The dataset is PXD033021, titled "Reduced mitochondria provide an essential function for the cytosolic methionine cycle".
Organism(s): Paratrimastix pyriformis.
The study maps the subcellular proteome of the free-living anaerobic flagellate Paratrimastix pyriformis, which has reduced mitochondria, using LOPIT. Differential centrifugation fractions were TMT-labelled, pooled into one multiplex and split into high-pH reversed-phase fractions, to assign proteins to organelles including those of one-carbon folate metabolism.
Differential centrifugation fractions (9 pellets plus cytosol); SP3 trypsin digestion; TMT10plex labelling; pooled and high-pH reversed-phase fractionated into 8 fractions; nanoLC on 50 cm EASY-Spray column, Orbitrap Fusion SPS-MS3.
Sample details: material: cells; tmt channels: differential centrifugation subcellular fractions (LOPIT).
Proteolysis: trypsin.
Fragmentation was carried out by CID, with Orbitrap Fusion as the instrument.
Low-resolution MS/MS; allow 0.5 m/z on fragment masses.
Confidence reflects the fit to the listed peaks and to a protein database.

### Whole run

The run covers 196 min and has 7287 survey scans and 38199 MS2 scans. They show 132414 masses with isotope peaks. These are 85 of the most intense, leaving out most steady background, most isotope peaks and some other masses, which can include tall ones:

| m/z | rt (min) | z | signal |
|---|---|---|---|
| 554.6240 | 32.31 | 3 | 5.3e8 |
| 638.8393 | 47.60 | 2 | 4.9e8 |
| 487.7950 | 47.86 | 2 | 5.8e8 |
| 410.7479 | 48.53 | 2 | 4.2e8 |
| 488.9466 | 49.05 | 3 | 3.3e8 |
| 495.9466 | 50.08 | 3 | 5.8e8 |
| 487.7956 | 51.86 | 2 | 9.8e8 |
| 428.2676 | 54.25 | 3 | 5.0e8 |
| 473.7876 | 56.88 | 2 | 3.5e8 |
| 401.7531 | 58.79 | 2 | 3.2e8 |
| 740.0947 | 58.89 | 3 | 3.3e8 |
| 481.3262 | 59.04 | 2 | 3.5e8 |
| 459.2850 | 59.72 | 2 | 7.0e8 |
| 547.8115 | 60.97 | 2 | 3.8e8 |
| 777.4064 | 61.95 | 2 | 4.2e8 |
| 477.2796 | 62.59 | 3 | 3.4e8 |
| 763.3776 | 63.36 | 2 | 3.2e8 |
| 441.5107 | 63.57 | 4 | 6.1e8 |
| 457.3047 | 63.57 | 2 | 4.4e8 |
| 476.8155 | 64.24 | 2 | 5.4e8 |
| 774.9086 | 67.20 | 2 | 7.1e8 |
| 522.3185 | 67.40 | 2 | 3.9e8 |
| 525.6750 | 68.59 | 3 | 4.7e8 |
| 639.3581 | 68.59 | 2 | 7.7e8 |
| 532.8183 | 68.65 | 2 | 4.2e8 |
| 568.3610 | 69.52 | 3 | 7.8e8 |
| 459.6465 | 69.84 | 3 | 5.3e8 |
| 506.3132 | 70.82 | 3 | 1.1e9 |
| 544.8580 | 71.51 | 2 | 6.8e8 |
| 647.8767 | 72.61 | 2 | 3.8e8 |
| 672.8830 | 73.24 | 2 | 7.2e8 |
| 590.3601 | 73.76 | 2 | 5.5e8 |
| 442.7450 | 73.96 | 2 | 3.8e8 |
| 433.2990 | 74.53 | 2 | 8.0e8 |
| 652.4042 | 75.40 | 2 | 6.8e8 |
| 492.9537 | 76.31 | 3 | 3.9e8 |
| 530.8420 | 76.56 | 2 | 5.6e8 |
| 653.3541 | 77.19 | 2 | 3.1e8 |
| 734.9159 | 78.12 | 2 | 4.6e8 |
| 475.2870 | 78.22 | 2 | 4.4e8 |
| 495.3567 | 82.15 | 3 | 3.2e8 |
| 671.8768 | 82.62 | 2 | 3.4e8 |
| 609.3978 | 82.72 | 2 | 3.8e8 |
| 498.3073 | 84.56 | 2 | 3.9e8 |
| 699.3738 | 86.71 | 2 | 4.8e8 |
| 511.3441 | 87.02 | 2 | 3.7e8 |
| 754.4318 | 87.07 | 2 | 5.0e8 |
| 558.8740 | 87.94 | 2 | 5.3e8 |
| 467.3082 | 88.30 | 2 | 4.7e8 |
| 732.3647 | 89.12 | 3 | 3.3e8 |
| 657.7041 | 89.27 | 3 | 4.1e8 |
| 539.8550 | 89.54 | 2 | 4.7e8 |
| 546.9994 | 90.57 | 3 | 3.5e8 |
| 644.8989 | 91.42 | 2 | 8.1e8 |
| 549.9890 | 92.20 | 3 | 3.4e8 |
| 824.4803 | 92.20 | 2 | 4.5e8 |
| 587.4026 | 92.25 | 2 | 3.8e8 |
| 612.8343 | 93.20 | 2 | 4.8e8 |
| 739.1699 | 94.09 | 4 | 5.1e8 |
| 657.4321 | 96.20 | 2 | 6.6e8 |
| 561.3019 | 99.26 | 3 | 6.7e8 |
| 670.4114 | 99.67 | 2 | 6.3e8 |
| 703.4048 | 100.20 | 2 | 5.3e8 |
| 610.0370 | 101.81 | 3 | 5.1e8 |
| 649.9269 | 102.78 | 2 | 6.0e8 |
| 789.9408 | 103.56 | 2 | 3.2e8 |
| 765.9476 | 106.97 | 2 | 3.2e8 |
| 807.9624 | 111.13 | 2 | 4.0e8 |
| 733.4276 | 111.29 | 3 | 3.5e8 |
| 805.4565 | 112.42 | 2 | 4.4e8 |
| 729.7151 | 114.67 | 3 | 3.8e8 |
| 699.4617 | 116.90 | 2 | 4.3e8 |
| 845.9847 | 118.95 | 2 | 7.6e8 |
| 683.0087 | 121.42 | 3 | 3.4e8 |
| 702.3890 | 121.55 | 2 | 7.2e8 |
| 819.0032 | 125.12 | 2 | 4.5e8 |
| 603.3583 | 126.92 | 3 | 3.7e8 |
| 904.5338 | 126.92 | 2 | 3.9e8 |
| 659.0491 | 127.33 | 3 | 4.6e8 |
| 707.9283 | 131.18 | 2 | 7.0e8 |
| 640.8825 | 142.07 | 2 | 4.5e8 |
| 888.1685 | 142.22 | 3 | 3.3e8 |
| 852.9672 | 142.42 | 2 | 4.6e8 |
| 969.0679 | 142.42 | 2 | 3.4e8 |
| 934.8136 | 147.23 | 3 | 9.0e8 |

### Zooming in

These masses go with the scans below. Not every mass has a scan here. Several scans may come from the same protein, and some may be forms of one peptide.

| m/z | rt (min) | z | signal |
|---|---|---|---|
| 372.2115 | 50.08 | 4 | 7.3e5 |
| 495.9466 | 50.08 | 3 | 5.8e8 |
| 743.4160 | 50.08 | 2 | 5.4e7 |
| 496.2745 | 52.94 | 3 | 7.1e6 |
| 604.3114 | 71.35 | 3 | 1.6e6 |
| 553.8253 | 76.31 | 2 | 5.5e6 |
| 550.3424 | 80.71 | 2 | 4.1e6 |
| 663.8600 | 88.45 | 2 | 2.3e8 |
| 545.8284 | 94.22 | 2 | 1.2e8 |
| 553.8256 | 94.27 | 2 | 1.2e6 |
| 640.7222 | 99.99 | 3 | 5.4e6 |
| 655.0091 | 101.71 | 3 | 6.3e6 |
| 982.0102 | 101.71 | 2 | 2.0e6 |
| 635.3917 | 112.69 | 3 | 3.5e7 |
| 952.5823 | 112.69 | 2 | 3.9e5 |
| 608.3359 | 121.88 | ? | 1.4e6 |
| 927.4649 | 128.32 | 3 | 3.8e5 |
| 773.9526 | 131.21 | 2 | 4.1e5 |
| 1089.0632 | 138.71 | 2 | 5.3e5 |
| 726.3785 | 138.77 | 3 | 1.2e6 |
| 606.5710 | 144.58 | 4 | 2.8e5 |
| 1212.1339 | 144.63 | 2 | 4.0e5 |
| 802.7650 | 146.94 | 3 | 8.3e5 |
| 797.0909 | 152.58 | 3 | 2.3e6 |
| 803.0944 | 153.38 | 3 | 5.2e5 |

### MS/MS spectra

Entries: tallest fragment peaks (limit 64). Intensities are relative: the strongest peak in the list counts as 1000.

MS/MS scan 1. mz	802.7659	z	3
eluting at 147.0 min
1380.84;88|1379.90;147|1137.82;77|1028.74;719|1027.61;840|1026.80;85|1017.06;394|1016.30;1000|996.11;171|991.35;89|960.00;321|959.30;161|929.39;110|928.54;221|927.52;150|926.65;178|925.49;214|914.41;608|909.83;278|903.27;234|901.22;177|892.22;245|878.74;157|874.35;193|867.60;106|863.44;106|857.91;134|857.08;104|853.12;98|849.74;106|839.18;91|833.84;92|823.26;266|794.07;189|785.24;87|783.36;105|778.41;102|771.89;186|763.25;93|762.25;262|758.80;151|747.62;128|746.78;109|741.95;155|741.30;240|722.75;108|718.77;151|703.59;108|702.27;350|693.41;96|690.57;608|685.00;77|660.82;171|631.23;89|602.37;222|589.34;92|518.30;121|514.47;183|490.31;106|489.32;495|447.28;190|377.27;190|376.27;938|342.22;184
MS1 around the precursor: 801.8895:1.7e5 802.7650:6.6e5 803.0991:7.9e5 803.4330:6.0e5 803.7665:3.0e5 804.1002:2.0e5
Leading candidate: (+229.16)-VNGMAPEVPEDIYC(+57.02)LIK(+229.16) (99%)
Peak identities: {"376.27": "y1", "377.27": "y1 isotope", "489.32": "y2", "490.31": "y2 isotope", "514.47": "b8^2+", "602.37": "y3", "631.23": "b4", "685.00": "b11^2+", "690.57": "y9^2+", "702.27": "b5", "741.30": "b12^2+", "762.25": "y4", "763.25": "y4 isotope", "823.26": "b13^2+", "853.12": "y12^2+", "903.27": "b14^2+", "925.49": "y5", "928.54": "b7", "929.39": "b7 isotope", "959.30": "b15^2+", "1016.30": "b16^2+", "1027.61": "b8", "1379.90": "y9", "1380.84": "y9 isotope"}

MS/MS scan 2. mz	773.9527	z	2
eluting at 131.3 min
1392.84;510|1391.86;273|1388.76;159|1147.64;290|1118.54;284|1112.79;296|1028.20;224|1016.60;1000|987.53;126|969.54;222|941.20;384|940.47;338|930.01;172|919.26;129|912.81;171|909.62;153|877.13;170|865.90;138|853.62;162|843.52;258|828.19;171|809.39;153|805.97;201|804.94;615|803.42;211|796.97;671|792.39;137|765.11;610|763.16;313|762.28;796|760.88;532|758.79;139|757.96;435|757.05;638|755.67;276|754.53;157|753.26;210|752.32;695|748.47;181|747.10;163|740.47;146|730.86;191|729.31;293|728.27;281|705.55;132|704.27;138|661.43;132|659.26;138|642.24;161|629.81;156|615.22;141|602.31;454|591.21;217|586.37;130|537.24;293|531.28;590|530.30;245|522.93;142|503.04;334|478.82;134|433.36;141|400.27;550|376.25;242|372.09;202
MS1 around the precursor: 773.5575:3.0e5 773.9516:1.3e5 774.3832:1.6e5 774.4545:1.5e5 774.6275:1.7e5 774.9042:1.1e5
Leading candidate: (+229.16)-GLMPSQIGVFLR (99%)
Peak identities: {"400.27": "b2", "531.28": "b3", "765.11": "parent-H2O^2+", "843.52": "b6", "1016.60": "y9", "1112.79": "b9", "1147.64": "y10"}

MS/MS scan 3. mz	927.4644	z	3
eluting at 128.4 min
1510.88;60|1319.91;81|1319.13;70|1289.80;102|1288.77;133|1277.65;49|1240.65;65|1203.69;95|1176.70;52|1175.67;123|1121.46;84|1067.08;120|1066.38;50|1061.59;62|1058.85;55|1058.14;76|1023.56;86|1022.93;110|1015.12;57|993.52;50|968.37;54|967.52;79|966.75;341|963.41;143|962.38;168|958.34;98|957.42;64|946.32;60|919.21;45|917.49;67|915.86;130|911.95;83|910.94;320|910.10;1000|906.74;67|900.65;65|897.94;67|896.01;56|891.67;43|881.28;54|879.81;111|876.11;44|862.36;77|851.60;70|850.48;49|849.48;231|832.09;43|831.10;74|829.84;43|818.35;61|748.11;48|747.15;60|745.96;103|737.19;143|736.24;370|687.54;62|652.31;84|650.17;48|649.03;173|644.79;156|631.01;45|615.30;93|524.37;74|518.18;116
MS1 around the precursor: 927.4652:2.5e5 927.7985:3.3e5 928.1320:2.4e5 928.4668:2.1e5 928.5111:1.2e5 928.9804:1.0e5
Leading candidate: (+229.16)-ELSQMQTQISETNVILSMDNNR (99%)
Peak identities: {"518.18": "y4", "687.54": "b4", "736.24": "y6", "737.19": "y6 isotope", "818.35": "b5", "849.48": "y7", "850.48": "y7 isotope", "910.10": "b14^2+", "946.32": "b6", "962.38": "y8", "966.75": "b15^2+", "1022.93": "b16^2+", "1061.59": "y9", "1175.67": "y10 or b8", "1288.77": "b9", "1289.80": "b9 isotope"}

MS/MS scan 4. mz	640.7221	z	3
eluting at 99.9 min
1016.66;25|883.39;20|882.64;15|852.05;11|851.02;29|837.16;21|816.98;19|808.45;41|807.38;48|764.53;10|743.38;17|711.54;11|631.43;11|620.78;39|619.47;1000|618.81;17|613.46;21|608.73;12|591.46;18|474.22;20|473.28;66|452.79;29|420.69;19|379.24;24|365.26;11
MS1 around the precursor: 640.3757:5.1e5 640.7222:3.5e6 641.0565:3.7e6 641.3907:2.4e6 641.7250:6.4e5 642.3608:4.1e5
Leading candidate: (+229.16)-K(+229.16)GLM(+15.99)PSQIGVFLR (90%)
Peak identities: {"379.24": "b3^2+", "452.79": "b4^2+", "1016.66": "y9"}

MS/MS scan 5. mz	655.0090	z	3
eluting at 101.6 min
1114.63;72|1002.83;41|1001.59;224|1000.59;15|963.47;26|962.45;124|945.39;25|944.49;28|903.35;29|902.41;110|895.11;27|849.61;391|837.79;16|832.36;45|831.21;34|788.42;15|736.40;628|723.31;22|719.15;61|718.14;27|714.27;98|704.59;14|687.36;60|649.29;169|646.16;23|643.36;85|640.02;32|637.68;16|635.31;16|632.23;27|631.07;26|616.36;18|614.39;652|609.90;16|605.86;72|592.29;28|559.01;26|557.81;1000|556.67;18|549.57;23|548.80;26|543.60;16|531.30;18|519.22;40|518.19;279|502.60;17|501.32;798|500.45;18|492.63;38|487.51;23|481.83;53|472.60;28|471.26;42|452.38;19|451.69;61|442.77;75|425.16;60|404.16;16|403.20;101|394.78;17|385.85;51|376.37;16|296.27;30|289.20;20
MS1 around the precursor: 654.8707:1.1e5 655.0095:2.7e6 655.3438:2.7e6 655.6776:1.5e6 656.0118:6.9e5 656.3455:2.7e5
Compared with scan 3, the neutral mass is about 817.37 Da lighter. The peaks in common include that scan's y4, y6 and y8. Shifted by that mass, divided by the ion's charge: scan 3's b9 to 471.26 (b2 here), b14^2+ to 501.32 (b7^2+ here), b15^2+ to 557.81 (b8^2+ here), b16^2+ to 614.39 (b9^2+ here).
Leading candidate: (+229.16)-QISETNVILSMDNNR (99%)
Peak identities: {"289.20": "y2", "403.20": "y3", "404.16": "y3 isotope", "425.16": "y7^2+", "471.26": "b2", "481.83": "y8^2+", "501.32": "b7^2+", "518.19": "y4", "519.22": "y4 isotope", "548.80": "b8-H2O^2+", "557.81": "b8^2+", "614.39": "b9^2+", "632.23": "y5-NH3", "649.29": "y5", "687.36": "b4", "714.27": "b11-H2O^2+", "736.40": "y6", "788.42": "b5", "832.36": "y7-NH3", "895.11": "b14^2+", "902.41": "b6", "903.35": "b6 isotope", "944.49": "y8-H2O", "962.45": "y8", "963.47": "y8 isotope", "1001.59": "b7", "1114.63": "b8"}

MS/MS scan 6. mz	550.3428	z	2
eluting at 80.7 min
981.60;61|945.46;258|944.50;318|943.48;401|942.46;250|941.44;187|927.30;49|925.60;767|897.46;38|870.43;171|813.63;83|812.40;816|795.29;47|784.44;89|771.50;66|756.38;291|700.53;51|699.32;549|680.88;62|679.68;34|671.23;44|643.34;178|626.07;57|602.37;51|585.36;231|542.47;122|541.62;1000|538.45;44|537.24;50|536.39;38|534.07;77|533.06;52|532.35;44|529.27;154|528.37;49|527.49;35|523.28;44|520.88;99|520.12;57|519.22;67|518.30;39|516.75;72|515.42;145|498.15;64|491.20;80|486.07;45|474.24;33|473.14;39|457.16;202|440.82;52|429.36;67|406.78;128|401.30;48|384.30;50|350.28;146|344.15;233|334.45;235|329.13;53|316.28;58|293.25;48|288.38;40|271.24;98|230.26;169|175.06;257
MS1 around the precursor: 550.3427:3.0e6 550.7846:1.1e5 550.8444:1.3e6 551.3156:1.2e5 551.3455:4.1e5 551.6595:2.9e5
Leading candidate: (+229.16)-NLQNLIR (65%); else (+229.16)-NLQNLLR (35%)
The I/L forms fit the peaks equally well.
Peak identities (best match): {"175.06": "y1", "316.28": "a1", "344.15": "b1", "384.30": "y3-NH3", "401.30": "y3", "429.36": "a2", "457.16": "b2", "498.15": "y4-NH3", "515.42": "y4", "541.62": "parent-H2O^2+", "585.36": "b3", "643.34": "y5", "699.32": "b4", "756.38": "y6", "784.44": "a5", "812.40": "b5", "925.60": "b6"}

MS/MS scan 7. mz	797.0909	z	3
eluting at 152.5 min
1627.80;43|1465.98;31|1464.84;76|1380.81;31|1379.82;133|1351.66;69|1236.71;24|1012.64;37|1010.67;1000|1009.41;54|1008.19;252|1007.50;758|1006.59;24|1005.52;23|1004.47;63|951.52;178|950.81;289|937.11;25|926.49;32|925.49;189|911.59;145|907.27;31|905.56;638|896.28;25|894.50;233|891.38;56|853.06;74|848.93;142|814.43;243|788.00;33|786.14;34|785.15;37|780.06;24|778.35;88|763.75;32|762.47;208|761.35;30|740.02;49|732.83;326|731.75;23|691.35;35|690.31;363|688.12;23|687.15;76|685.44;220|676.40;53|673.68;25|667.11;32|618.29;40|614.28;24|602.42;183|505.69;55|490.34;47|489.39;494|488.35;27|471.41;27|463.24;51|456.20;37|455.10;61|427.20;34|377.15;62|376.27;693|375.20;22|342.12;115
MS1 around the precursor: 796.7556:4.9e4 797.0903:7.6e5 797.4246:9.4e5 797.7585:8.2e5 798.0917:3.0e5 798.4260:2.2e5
Against scan 1, this peptide measures about 17.02 Da lighter. The peaks in common include scan 1's y1, y2, y3, y4, y5, y9, y9^2+ and y12^2+. Moved by the same mass, divided by the ion's charge: that scan's b4 to 614.28, b5 to 685.44, b7 to 911.59, b8 to 1010.67, b11^2+ to 676.40.
Leading candidate: (+229.16)-VN(-17.03)GMAPEVPEDIYC(+57.02)LIK(+229.16) (70%); else another sequence or form (30%)
Peak identities: {"376.27": "y1", "377.15": "y1 isotope", "471.41": "y2-H2O", "489.39": "y2", "490.34": "y2 isotope", "602.42": "y3", "614.28": "b4", "676.40": "b11^2+", "685.44": "b5", "690.31": "y9^2+", "732.83": "b12^2+", "740.02": "y10^2+", "762.47": "y4", "814.43": "b13^2+", "853.06": "y12^2+", "894.50": "b14^2+ or b7-NH3", "911.59": "b7", "925.49": "y5", "926.49": "y5 isotope", "950.81": "b15^2+", "1007.50": "b16^2+", "1010.67": "b8", "1236.71": "b10", "1351.66": "b11", "1379.82": "y9", "1380.81": "y9 isotope", "1464.84": "b12", "1465.98": "b12 isotope", "1627.80": "b13"}

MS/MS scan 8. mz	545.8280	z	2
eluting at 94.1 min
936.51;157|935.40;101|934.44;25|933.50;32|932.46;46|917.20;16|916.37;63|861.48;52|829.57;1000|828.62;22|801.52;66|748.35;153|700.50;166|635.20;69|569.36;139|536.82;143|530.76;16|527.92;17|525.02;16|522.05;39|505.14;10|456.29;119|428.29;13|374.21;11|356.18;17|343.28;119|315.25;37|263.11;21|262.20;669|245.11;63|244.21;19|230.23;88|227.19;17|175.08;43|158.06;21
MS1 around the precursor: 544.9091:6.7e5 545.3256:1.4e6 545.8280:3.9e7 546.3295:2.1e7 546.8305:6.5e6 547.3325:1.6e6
Leading candidate: (+229.16)-LILMESR (99%)
Peak identities: {"158.06": "y1-NH3", "175.08": "y1", "245.11": "y2-NH3", "262.20": "y2", "315.25": "a1", "343.28": "b1", "428.29": "a2", "456.29": "b2", "522.05": "y4", "536.82": "parent-H2O^2+", "569.36": "b3", "635.20": "y5", "700.50": "b4", "748.35": "y6", "801.52": "a5", "829.57": "b5", "916.37": "b6", "917.20": "b6 isotope"}

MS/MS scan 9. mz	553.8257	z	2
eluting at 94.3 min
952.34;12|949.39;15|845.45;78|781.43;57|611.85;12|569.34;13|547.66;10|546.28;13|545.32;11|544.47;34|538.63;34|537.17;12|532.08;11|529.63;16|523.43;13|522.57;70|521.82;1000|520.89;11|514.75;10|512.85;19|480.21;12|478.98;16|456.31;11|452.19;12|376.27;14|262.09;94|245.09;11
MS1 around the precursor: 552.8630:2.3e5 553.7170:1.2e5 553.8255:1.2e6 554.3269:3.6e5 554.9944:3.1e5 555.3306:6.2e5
Leading candidate: (+229.16)-LILM(+15.99)ESR (90%)
Peak identities: {"262.09": "y2", "845.45": "b5"}

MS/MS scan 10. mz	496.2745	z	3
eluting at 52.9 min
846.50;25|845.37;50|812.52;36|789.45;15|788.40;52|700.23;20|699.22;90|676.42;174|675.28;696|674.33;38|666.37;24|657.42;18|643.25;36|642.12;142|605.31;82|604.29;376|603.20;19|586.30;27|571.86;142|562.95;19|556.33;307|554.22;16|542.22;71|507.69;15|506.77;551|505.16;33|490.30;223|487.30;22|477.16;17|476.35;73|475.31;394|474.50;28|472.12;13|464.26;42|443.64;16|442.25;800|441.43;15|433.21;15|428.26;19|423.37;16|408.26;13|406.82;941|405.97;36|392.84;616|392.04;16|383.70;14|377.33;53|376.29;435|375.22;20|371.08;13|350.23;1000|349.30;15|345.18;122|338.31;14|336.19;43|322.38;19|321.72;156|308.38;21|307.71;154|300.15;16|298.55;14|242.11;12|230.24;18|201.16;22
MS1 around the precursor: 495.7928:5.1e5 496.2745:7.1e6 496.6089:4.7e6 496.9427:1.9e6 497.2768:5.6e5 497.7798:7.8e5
Leading candidate: (+229.16)-DC(+57.02)HGIAQ(+0.98)VK(+229.16) (99%)
Peak identities: {"321.72": "b3^2+", "345.18": "b1", "350.23": "b4^2+", "376.29": "y1", "377.33": "y1 isotope", "406.82": "b5^2+", "442.25": "b6^2+", "475.31": "y2", "476.35": "y2 isotope", "490.30": "parent-H2O^3+", "505.16": "b2", "506.77": "b7^2+", "556.33": "b8^2+", "571.86": "y8^2+", "586.30": "y3-H2O", "604.29": "y3", "605.31": "y3 isotope", "642.12": "b3", "643.25": "b3 isotope", "675.28": "y4", "676.42": "y4 isotope", "699.22": "b4", "700.23": "b4 isotope", "788.40": "y5", "789.45": "y5 isotope", "845.37": "y6", "846.50": "y6 isotope"}

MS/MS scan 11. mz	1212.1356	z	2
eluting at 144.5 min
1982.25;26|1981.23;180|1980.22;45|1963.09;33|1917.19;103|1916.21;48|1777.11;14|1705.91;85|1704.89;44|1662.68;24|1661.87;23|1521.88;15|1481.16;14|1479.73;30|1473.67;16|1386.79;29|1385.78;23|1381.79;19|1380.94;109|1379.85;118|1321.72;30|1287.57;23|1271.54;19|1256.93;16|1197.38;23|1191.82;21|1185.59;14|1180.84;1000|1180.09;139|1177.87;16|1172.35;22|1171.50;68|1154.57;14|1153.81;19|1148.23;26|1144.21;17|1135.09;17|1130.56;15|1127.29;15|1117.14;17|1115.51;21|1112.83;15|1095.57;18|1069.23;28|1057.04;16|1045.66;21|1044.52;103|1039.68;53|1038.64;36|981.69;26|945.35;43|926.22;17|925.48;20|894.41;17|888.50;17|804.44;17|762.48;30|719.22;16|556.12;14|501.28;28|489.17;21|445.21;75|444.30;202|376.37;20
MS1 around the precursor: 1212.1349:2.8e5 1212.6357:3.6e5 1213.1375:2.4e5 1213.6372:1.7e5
Relative to scan 1, the neutral mass is about 16.98 Da heavier. Shared peaks include that scan's y4 and y9. Shifted by that mass: that scan's b7 to 945.35, b8 to 1044.52.
Leading candidate: (+229.16)-VN(+0.98)GM(+15.99)APEVPEDIYC(+57.02)LIK(+229.16) (98%)
Peak identities: {"444.30": "b2", "445.21": "b2 isotope", "501.28": "b3", "762.48": "y4", "945.35": "b7", "981.69": "y15-H2O^2+", "1038.64": "y6", "1044.52": "b8", "1045.66": "b8 isotope", "1379.85": "y9", "1380.94": "y9 isotope", "1385.78": "b11", "1661.87": "b13", "1662.68": "b13 isotope", "1704.89": "y12", "1963.09": "y15-NH3"}

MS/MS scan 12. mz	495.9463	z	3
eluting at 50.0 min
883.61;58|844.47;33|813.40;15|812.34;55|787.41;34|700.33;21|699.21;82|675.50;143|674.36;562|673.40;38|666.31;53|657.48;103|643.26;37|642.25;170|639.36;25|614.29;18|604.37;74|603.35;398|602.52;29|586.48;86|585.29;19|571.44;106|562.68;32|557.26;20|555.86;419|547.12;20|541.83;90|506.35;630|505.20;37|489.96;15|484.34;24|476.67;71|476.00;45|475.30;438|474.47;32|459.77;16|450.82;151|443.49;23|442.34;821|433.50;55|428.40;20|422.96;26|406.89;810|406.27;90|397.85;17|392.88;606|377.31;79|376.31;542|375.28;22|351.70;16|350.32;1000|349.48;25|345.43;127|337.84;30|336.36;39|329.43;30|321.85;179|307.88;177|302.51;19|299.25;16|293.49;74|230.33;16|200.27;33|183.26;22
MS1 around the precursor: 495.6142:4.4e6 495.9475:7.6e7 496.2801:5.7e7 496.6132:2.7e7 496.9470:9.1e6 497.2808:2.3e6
Compared with scan 10, this peptide measures about 0.98 Da lighter. Recurring here: scan 10's b4^2+, b5^2+, b6^2+, b7^2+, b8^2+, y1, y2 and y8^2+.
Leading candidate: (+229.16)-DC(+57.02)HGIAQVK(+229.16) (99%)
Peak identities: {"321.85": "b3^2+", "337.84": "y4^2+", "350.32": "b4^2+", "376.31": "y1", "377.31": "y1 isotope", "406.89": "b5^2+", "422.96": "y6^2+", "442.34": "b6^2+", "475.30": "y2", "505.20": "b2", "506.35": "b7^2+", "555.86": "b8^2+", "571.44": "y8^2+", "603.35": "y3", "604.37": "y3 isotope", "642.25": "b3", "643.26": "b3 isotope", "657.48": "y4-NH3", "674.36": "y4", "675.50": "y4 isotope", "699.21": "b4", "700.33": "b4 isotope", "787.41": "y5", "812.34": "b5", "813.40": "b5 isotope", "844.47": "y6"}

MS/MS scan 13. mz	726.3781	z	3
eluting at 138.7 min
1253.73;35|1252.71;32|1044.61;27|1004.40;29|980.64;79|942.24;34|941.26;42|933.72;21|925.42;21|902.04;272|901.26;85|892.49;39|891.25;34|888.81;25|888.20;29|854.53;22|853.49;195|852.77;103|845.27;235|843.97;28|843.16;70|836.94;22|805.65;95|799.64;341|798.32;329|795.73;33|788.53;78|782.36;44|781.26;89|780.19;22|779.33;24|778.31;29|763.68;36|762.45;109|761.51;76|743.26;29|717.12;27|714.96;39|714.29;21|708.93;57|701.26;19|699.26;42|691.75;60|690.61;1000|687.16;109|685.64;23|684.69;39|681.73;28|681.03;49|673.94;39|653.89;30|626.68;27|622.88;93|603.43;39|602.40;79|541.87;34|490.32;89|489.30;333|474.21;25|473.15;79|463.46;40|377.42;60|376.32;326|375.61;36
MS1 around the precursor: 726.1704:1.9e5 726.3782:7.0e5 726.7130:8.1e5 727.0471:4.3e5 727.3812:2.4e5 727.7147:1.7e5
Compared with scan 1, this peptide measures about 229.16 Da lighter. The peaks in common include scan 1's y1, y2, y3, y4, y5, y9^2+ and y12^2+. Shifted by that mass, divided by the ion's charge: scan 1's b5 to 473.15, b7 to 699.26, b8 to 798.32, b16^2+ to 901.26.
Leading candidate: VNGMAPEVPEDIYC(+57.02)LIK(+229.16) (99%)
Peak identities: {"376.32": "y1", "377.42": "y1 isotope", "473.15": "b5", "474.21": "b5 isotope", "489.30": "y2", "490.32": "y2 isotope", "602.40": "y3", "603.43": "y3 isotope", "690.61": "y9^2+", "699.26": "b7", "762.45": "y4", "781.26": "b8-NH3", "782.36": "b8-NH3 isotope", "798.32": "b8", "845.27": "b15^2+", "852.77": "y12^2+", "901.26": "b16^2+", "925.42": "y5"}

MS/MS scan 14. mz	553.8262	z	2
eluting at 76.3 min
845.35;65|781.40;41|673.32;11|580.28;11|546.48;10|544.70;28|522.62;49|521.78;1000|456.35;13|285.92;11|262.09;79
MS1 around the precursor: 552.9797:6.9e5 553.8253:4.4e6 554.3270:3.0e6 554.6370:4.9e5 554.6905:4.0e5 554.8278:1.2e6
Relative to scan 8, the neutral mass is about 16.00 Da heavier. Shared peaks include scan 8's b2 and y2. Moved by the same mass: scan 8's b5 to 845.35.
Leading candidate: (+229.16)-LILM(+15.99)ESR (90%)
Peak identities: {"262.09": "y2", "456.35": "b2", "544.70": "parent-H2O^2+", "845.35": "b5"}

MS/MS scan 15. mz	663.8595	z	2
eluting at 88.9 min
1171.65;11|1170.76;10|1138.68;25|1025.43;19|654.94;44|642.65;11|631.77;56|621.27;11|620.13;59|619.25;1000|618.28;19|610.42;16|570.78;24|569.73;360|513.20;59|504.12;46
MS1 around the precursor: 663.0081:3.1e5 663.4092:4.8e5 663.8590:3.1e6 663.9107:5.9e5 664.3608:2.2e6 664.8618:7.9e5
Leading candidate: (+229.16)-YQSSTASALVA (60%); else another sequence or form (40%)
Peak identities: {"504.12": "b2-NH3", "513.20": "y6-H2O", "654.94": "parent-H2O^2+", "1025.43": "b8", "1138.68": "b9"}

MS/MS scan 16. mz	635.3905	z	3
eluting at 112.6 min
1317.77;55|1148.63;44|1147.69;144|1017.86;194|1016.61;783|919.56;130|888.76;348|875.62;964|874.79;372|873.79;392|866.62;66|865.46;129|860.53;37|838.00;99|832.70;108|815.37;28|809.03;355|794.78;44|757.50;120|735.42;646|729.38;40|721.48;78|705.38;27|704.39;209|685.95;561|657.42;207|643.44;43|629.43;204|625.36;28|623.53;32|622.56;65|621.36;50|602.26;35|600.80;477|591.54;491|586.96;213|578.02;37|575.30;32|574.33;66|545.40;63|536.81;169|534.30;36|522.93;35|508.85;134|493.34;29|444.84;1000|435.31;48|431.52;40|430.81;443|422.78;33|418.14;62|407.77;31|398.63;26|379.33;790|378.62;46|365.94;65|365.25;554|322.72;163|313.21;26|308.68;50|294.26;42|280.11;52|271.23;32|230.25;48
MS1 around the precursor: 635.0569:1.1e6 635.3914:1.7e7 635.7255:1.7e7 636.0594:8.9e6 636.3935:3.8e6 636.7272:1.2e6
Compared with scan 4, this peptide measures about 15.99 Da lighter. The peaks in common include scan 4's b3^2+ and y9. Shifted by that mass, divided by the ion's charge: that scan's b4^2+ to 444.84.
Leading candidate: (+229.16)-K(+229.16)GLMPSQIGVFLR (99%)
Peak identities: {"271.23": "y2-NH3", "294.26": "b1^2+", "322.72": "b2^2+", "379.33": "b3^2+", "435.31": "y3", "444.84": "b4^2+", "493.34": "b5^2+", "508.85": "y9^2+", "534.30": "y4", "536.81": "b6^2+", "591.54": "y5", "600.80": "b7^2+", "629.43": "parent-H2O^3+", "657.42": "b8^2+", "685.95": "b9^2+", "704.39": "y6", "705.38": "y6 isotope", "735.42": "b10^2+", "757.50": "b3", "809.03": "b11^2+", "832.70": "y7", "865.46": "b12^2+", "888.76": "b4", "919.56": "y8", "1016.61": "y9", "1147.69": "y10", "1148.63": "y10 isotope", "1317.77": "y12"}

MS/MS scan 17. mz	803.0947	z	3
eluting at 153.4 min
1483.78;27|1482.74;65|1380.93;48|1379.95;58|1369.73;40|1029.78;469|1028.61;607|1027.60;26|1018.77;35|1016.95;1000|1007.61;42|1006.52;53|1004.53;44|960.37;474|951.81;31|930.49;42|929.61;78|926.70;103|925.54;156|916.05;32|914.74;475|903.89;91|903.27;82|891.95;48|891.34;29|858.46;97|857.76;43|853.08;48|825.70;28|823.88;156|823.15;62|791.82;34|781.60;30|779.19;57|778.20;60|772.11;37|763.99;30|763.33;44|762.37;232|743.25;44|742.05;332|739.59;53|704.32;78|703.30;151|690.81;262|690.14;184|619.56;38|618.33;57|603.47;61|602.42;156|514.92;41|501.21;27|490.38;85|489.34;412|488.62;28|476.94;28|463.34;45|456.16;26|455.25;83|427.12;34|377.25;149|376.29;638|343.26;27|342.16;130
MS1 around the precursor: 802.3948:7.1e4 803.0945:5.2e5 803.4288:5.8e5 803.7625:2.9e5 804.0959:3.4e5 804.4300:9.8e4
Against scan 1, the neutral mass is about 0.99 Da heavier. Recurring here: that scan's b8^2+, y1, y2, y3, y4, y5, y9^2+ and y12^2+.
Leading candidate: (+229.16)-VN(+0.98)GMAPEVPEDIYC(+57.02)LIK(+229.16) (95%)
Peak identities: {"376.29": "y1", "377.25": "y1 isotope", "463.34": "y5^2+", "489.34": "y2", "490.38": "y2 isotope", "501.21": "b3", "514.92": "b8^2+", "602.42": "y3", "603.47": "y3 isotope", "690.81": "y9^2+", "703.30": "b5", "704.32": "b5 isotope", "742.05": "b12^2+", "762.37": "y4", "763.33": "y4 isotope", "823.88": "b13^2+", "853.08": "y12^2+", "903.89": "b14^2+", "925.54": "y5", "926.70": "y5 isotope", "960.37": "b15^2+", "1016.95": "b16^2+", "1028.61": "b8", "1029.78": "b8 isotope", "1369.73": "b11", "1482.74": "b12", "1483.78": "b12 isotope"}

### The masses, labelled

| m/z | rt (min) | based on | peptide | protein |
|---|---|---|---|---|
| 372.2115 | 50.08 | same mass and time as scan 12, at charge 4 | (+229.16)-DC(+57.02)HGIAQVK(+229.16) | 40S ribosomal protein S13 (A0ABQ8V238) |
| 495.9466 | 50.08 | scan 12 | (+229.16)-DC(+57.02)HGIAQVK(+229.16) | 40S ribosomal protein S13 (A0ABQ8V238) |
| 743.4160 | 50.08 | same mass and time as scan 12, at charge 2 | (+229.16)-DC(+57.02)HGIAQVK(+229.16) | 40S ribosomal protein S13 (A0ABQ8V238) |
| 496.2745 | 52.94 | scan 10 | (+229.16)-DC(+57.02)HGIAQ(+0.98)VK(+229.16) | 40S ribosomal protein S13 (A0ABQ8V238) |
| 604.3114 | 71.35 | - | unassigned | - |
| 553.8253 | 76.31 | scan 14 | (+229.16)-LILM(+15.99)ESR | 40S ribosomal protein S13 (A0ABQ8V238) |
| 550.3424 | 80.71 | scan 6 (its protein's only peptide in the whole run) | (+229.16)-NLQNLIR (I or L uncertain) | Hydrogenase-like Nar1 protein (A0ABQ8UGR6) (rests on one peptide) |
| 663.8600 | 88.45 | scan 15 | (+229.16)-YQSSTASALVA (uncertain) | 40S ribosomal protein S13 (A0ABQ8V238), if the peptide is right |
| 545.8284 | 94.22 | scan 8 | (+229.16)-LILMESR | 40S ribosomal protein S13 (A0ABQ8V238) |
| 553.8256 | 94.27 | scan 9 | (+229.16)-LILM(+15.99)ESR | 40S ribosomal protein S13 (A0ABQ8V238) |
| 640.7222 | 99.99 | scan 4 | (+229.16)-K(+229.16)GLM(+15.99)PSQIGVFLR | 40S ribosomal protein S13 (A0ABQ8V238) |
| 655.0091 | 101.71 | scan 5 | (+229.16)-QISETNVILSMDNNR | KRT1 of Homo sapiens (or a close relative), a contaminant |
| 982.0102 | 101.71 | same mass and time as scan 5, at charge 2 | (+229.16)-QISETNVILSMDNNR | KRT1 of Homo sapiens (or a close relative), a contaminant |
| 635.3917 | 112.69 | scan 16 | (+229.16)-K(+229.16)GLMPSQIGVFLR | 40S ribosomal protein S13 (A0ABQ8V238) |
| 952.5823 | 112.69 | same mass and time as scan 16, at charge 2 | (+229.16)-K(+229.16)GLMPSQIGVFLR | 40S ribosomal protein S13 (A0ABQ8V238) |
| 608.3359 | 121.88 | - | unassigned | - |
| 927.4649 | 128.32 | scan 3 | (+229.16)-ELSQMQTQISETNVILSMDNNR | KRT1 of Homo sapiens (or a close relative), a contaminant |
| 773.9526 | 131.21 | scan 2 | (+229.16)-GLMPSQIGVFLR | 40S ribosomal protein S13 (A0ABQ8V238) |
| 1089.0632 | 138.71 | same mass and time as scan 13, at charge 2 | VNGMAPEVPEDIYC(+57.02)LIK(+229.16) | 40S ribosomal protein S13 (A0ABQ8V238) |
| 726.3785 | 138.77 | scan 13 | VNGMAPEVPEDIYC(+57.02)LIK(+229.16) | 40S ribosomal protein S13 (A0ABQ8V238) |
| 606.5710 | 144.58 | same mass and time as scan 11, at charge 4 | (+229.16)-VN(+0.98)GM(+15.99)APEVPEDIYC(+57.02)LIK(+229.16) | 40S ribosomal protein S13 (A0ABQ8V238) |
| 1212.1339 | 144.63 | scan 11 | (+229.16)-VN(+0.98)GM(+15.99)APEVPEDIYC(+57.02)LIK(+229.16) | 40S ribosomal protein S13 (A0ABQ8V238) |
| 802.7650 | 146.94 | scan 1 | (+229.16)-VNGMAPEVPEDIYC(+57.02)LIK(+229.16) | 40S ribosomal protein S13 (A0ABQ8V238) |
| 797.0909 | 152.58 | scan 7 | (+229.16)-VN(-17.03)GMAPEVPEDIYC(+57.02)LIK(+229.16) (uncertain) | 40S ribosomal protein S13 (A0ABQ8V238), if the peptide is right |
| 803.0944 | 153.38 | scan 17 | (+229.16)-VN(+0.98)GMAPEVPEDIYC(+57.02)LIK(+229.16) | 40S ribosomal protein S13 (A0ABQ8V238) |

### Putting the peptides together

- Scans 1, 2, 4, 8, 9, 10, 11, 12, 13, 14, 16 and 17: 5 peptides of 40S ribosomal protein S13 (PAPYR_401, A0ABQ8V238). These scans cover residues 43-64, 77-93 and 115-121 of its 151 residues. Scans 7 and 15 may belong here too.
- Scans 3 and 5: 2 peptides of Keratin, type II cytoskeletal 1 (KRT1, P04264, Homo sapiens), a common contaminant. These scans cover residues 322-343 of its 644 residues.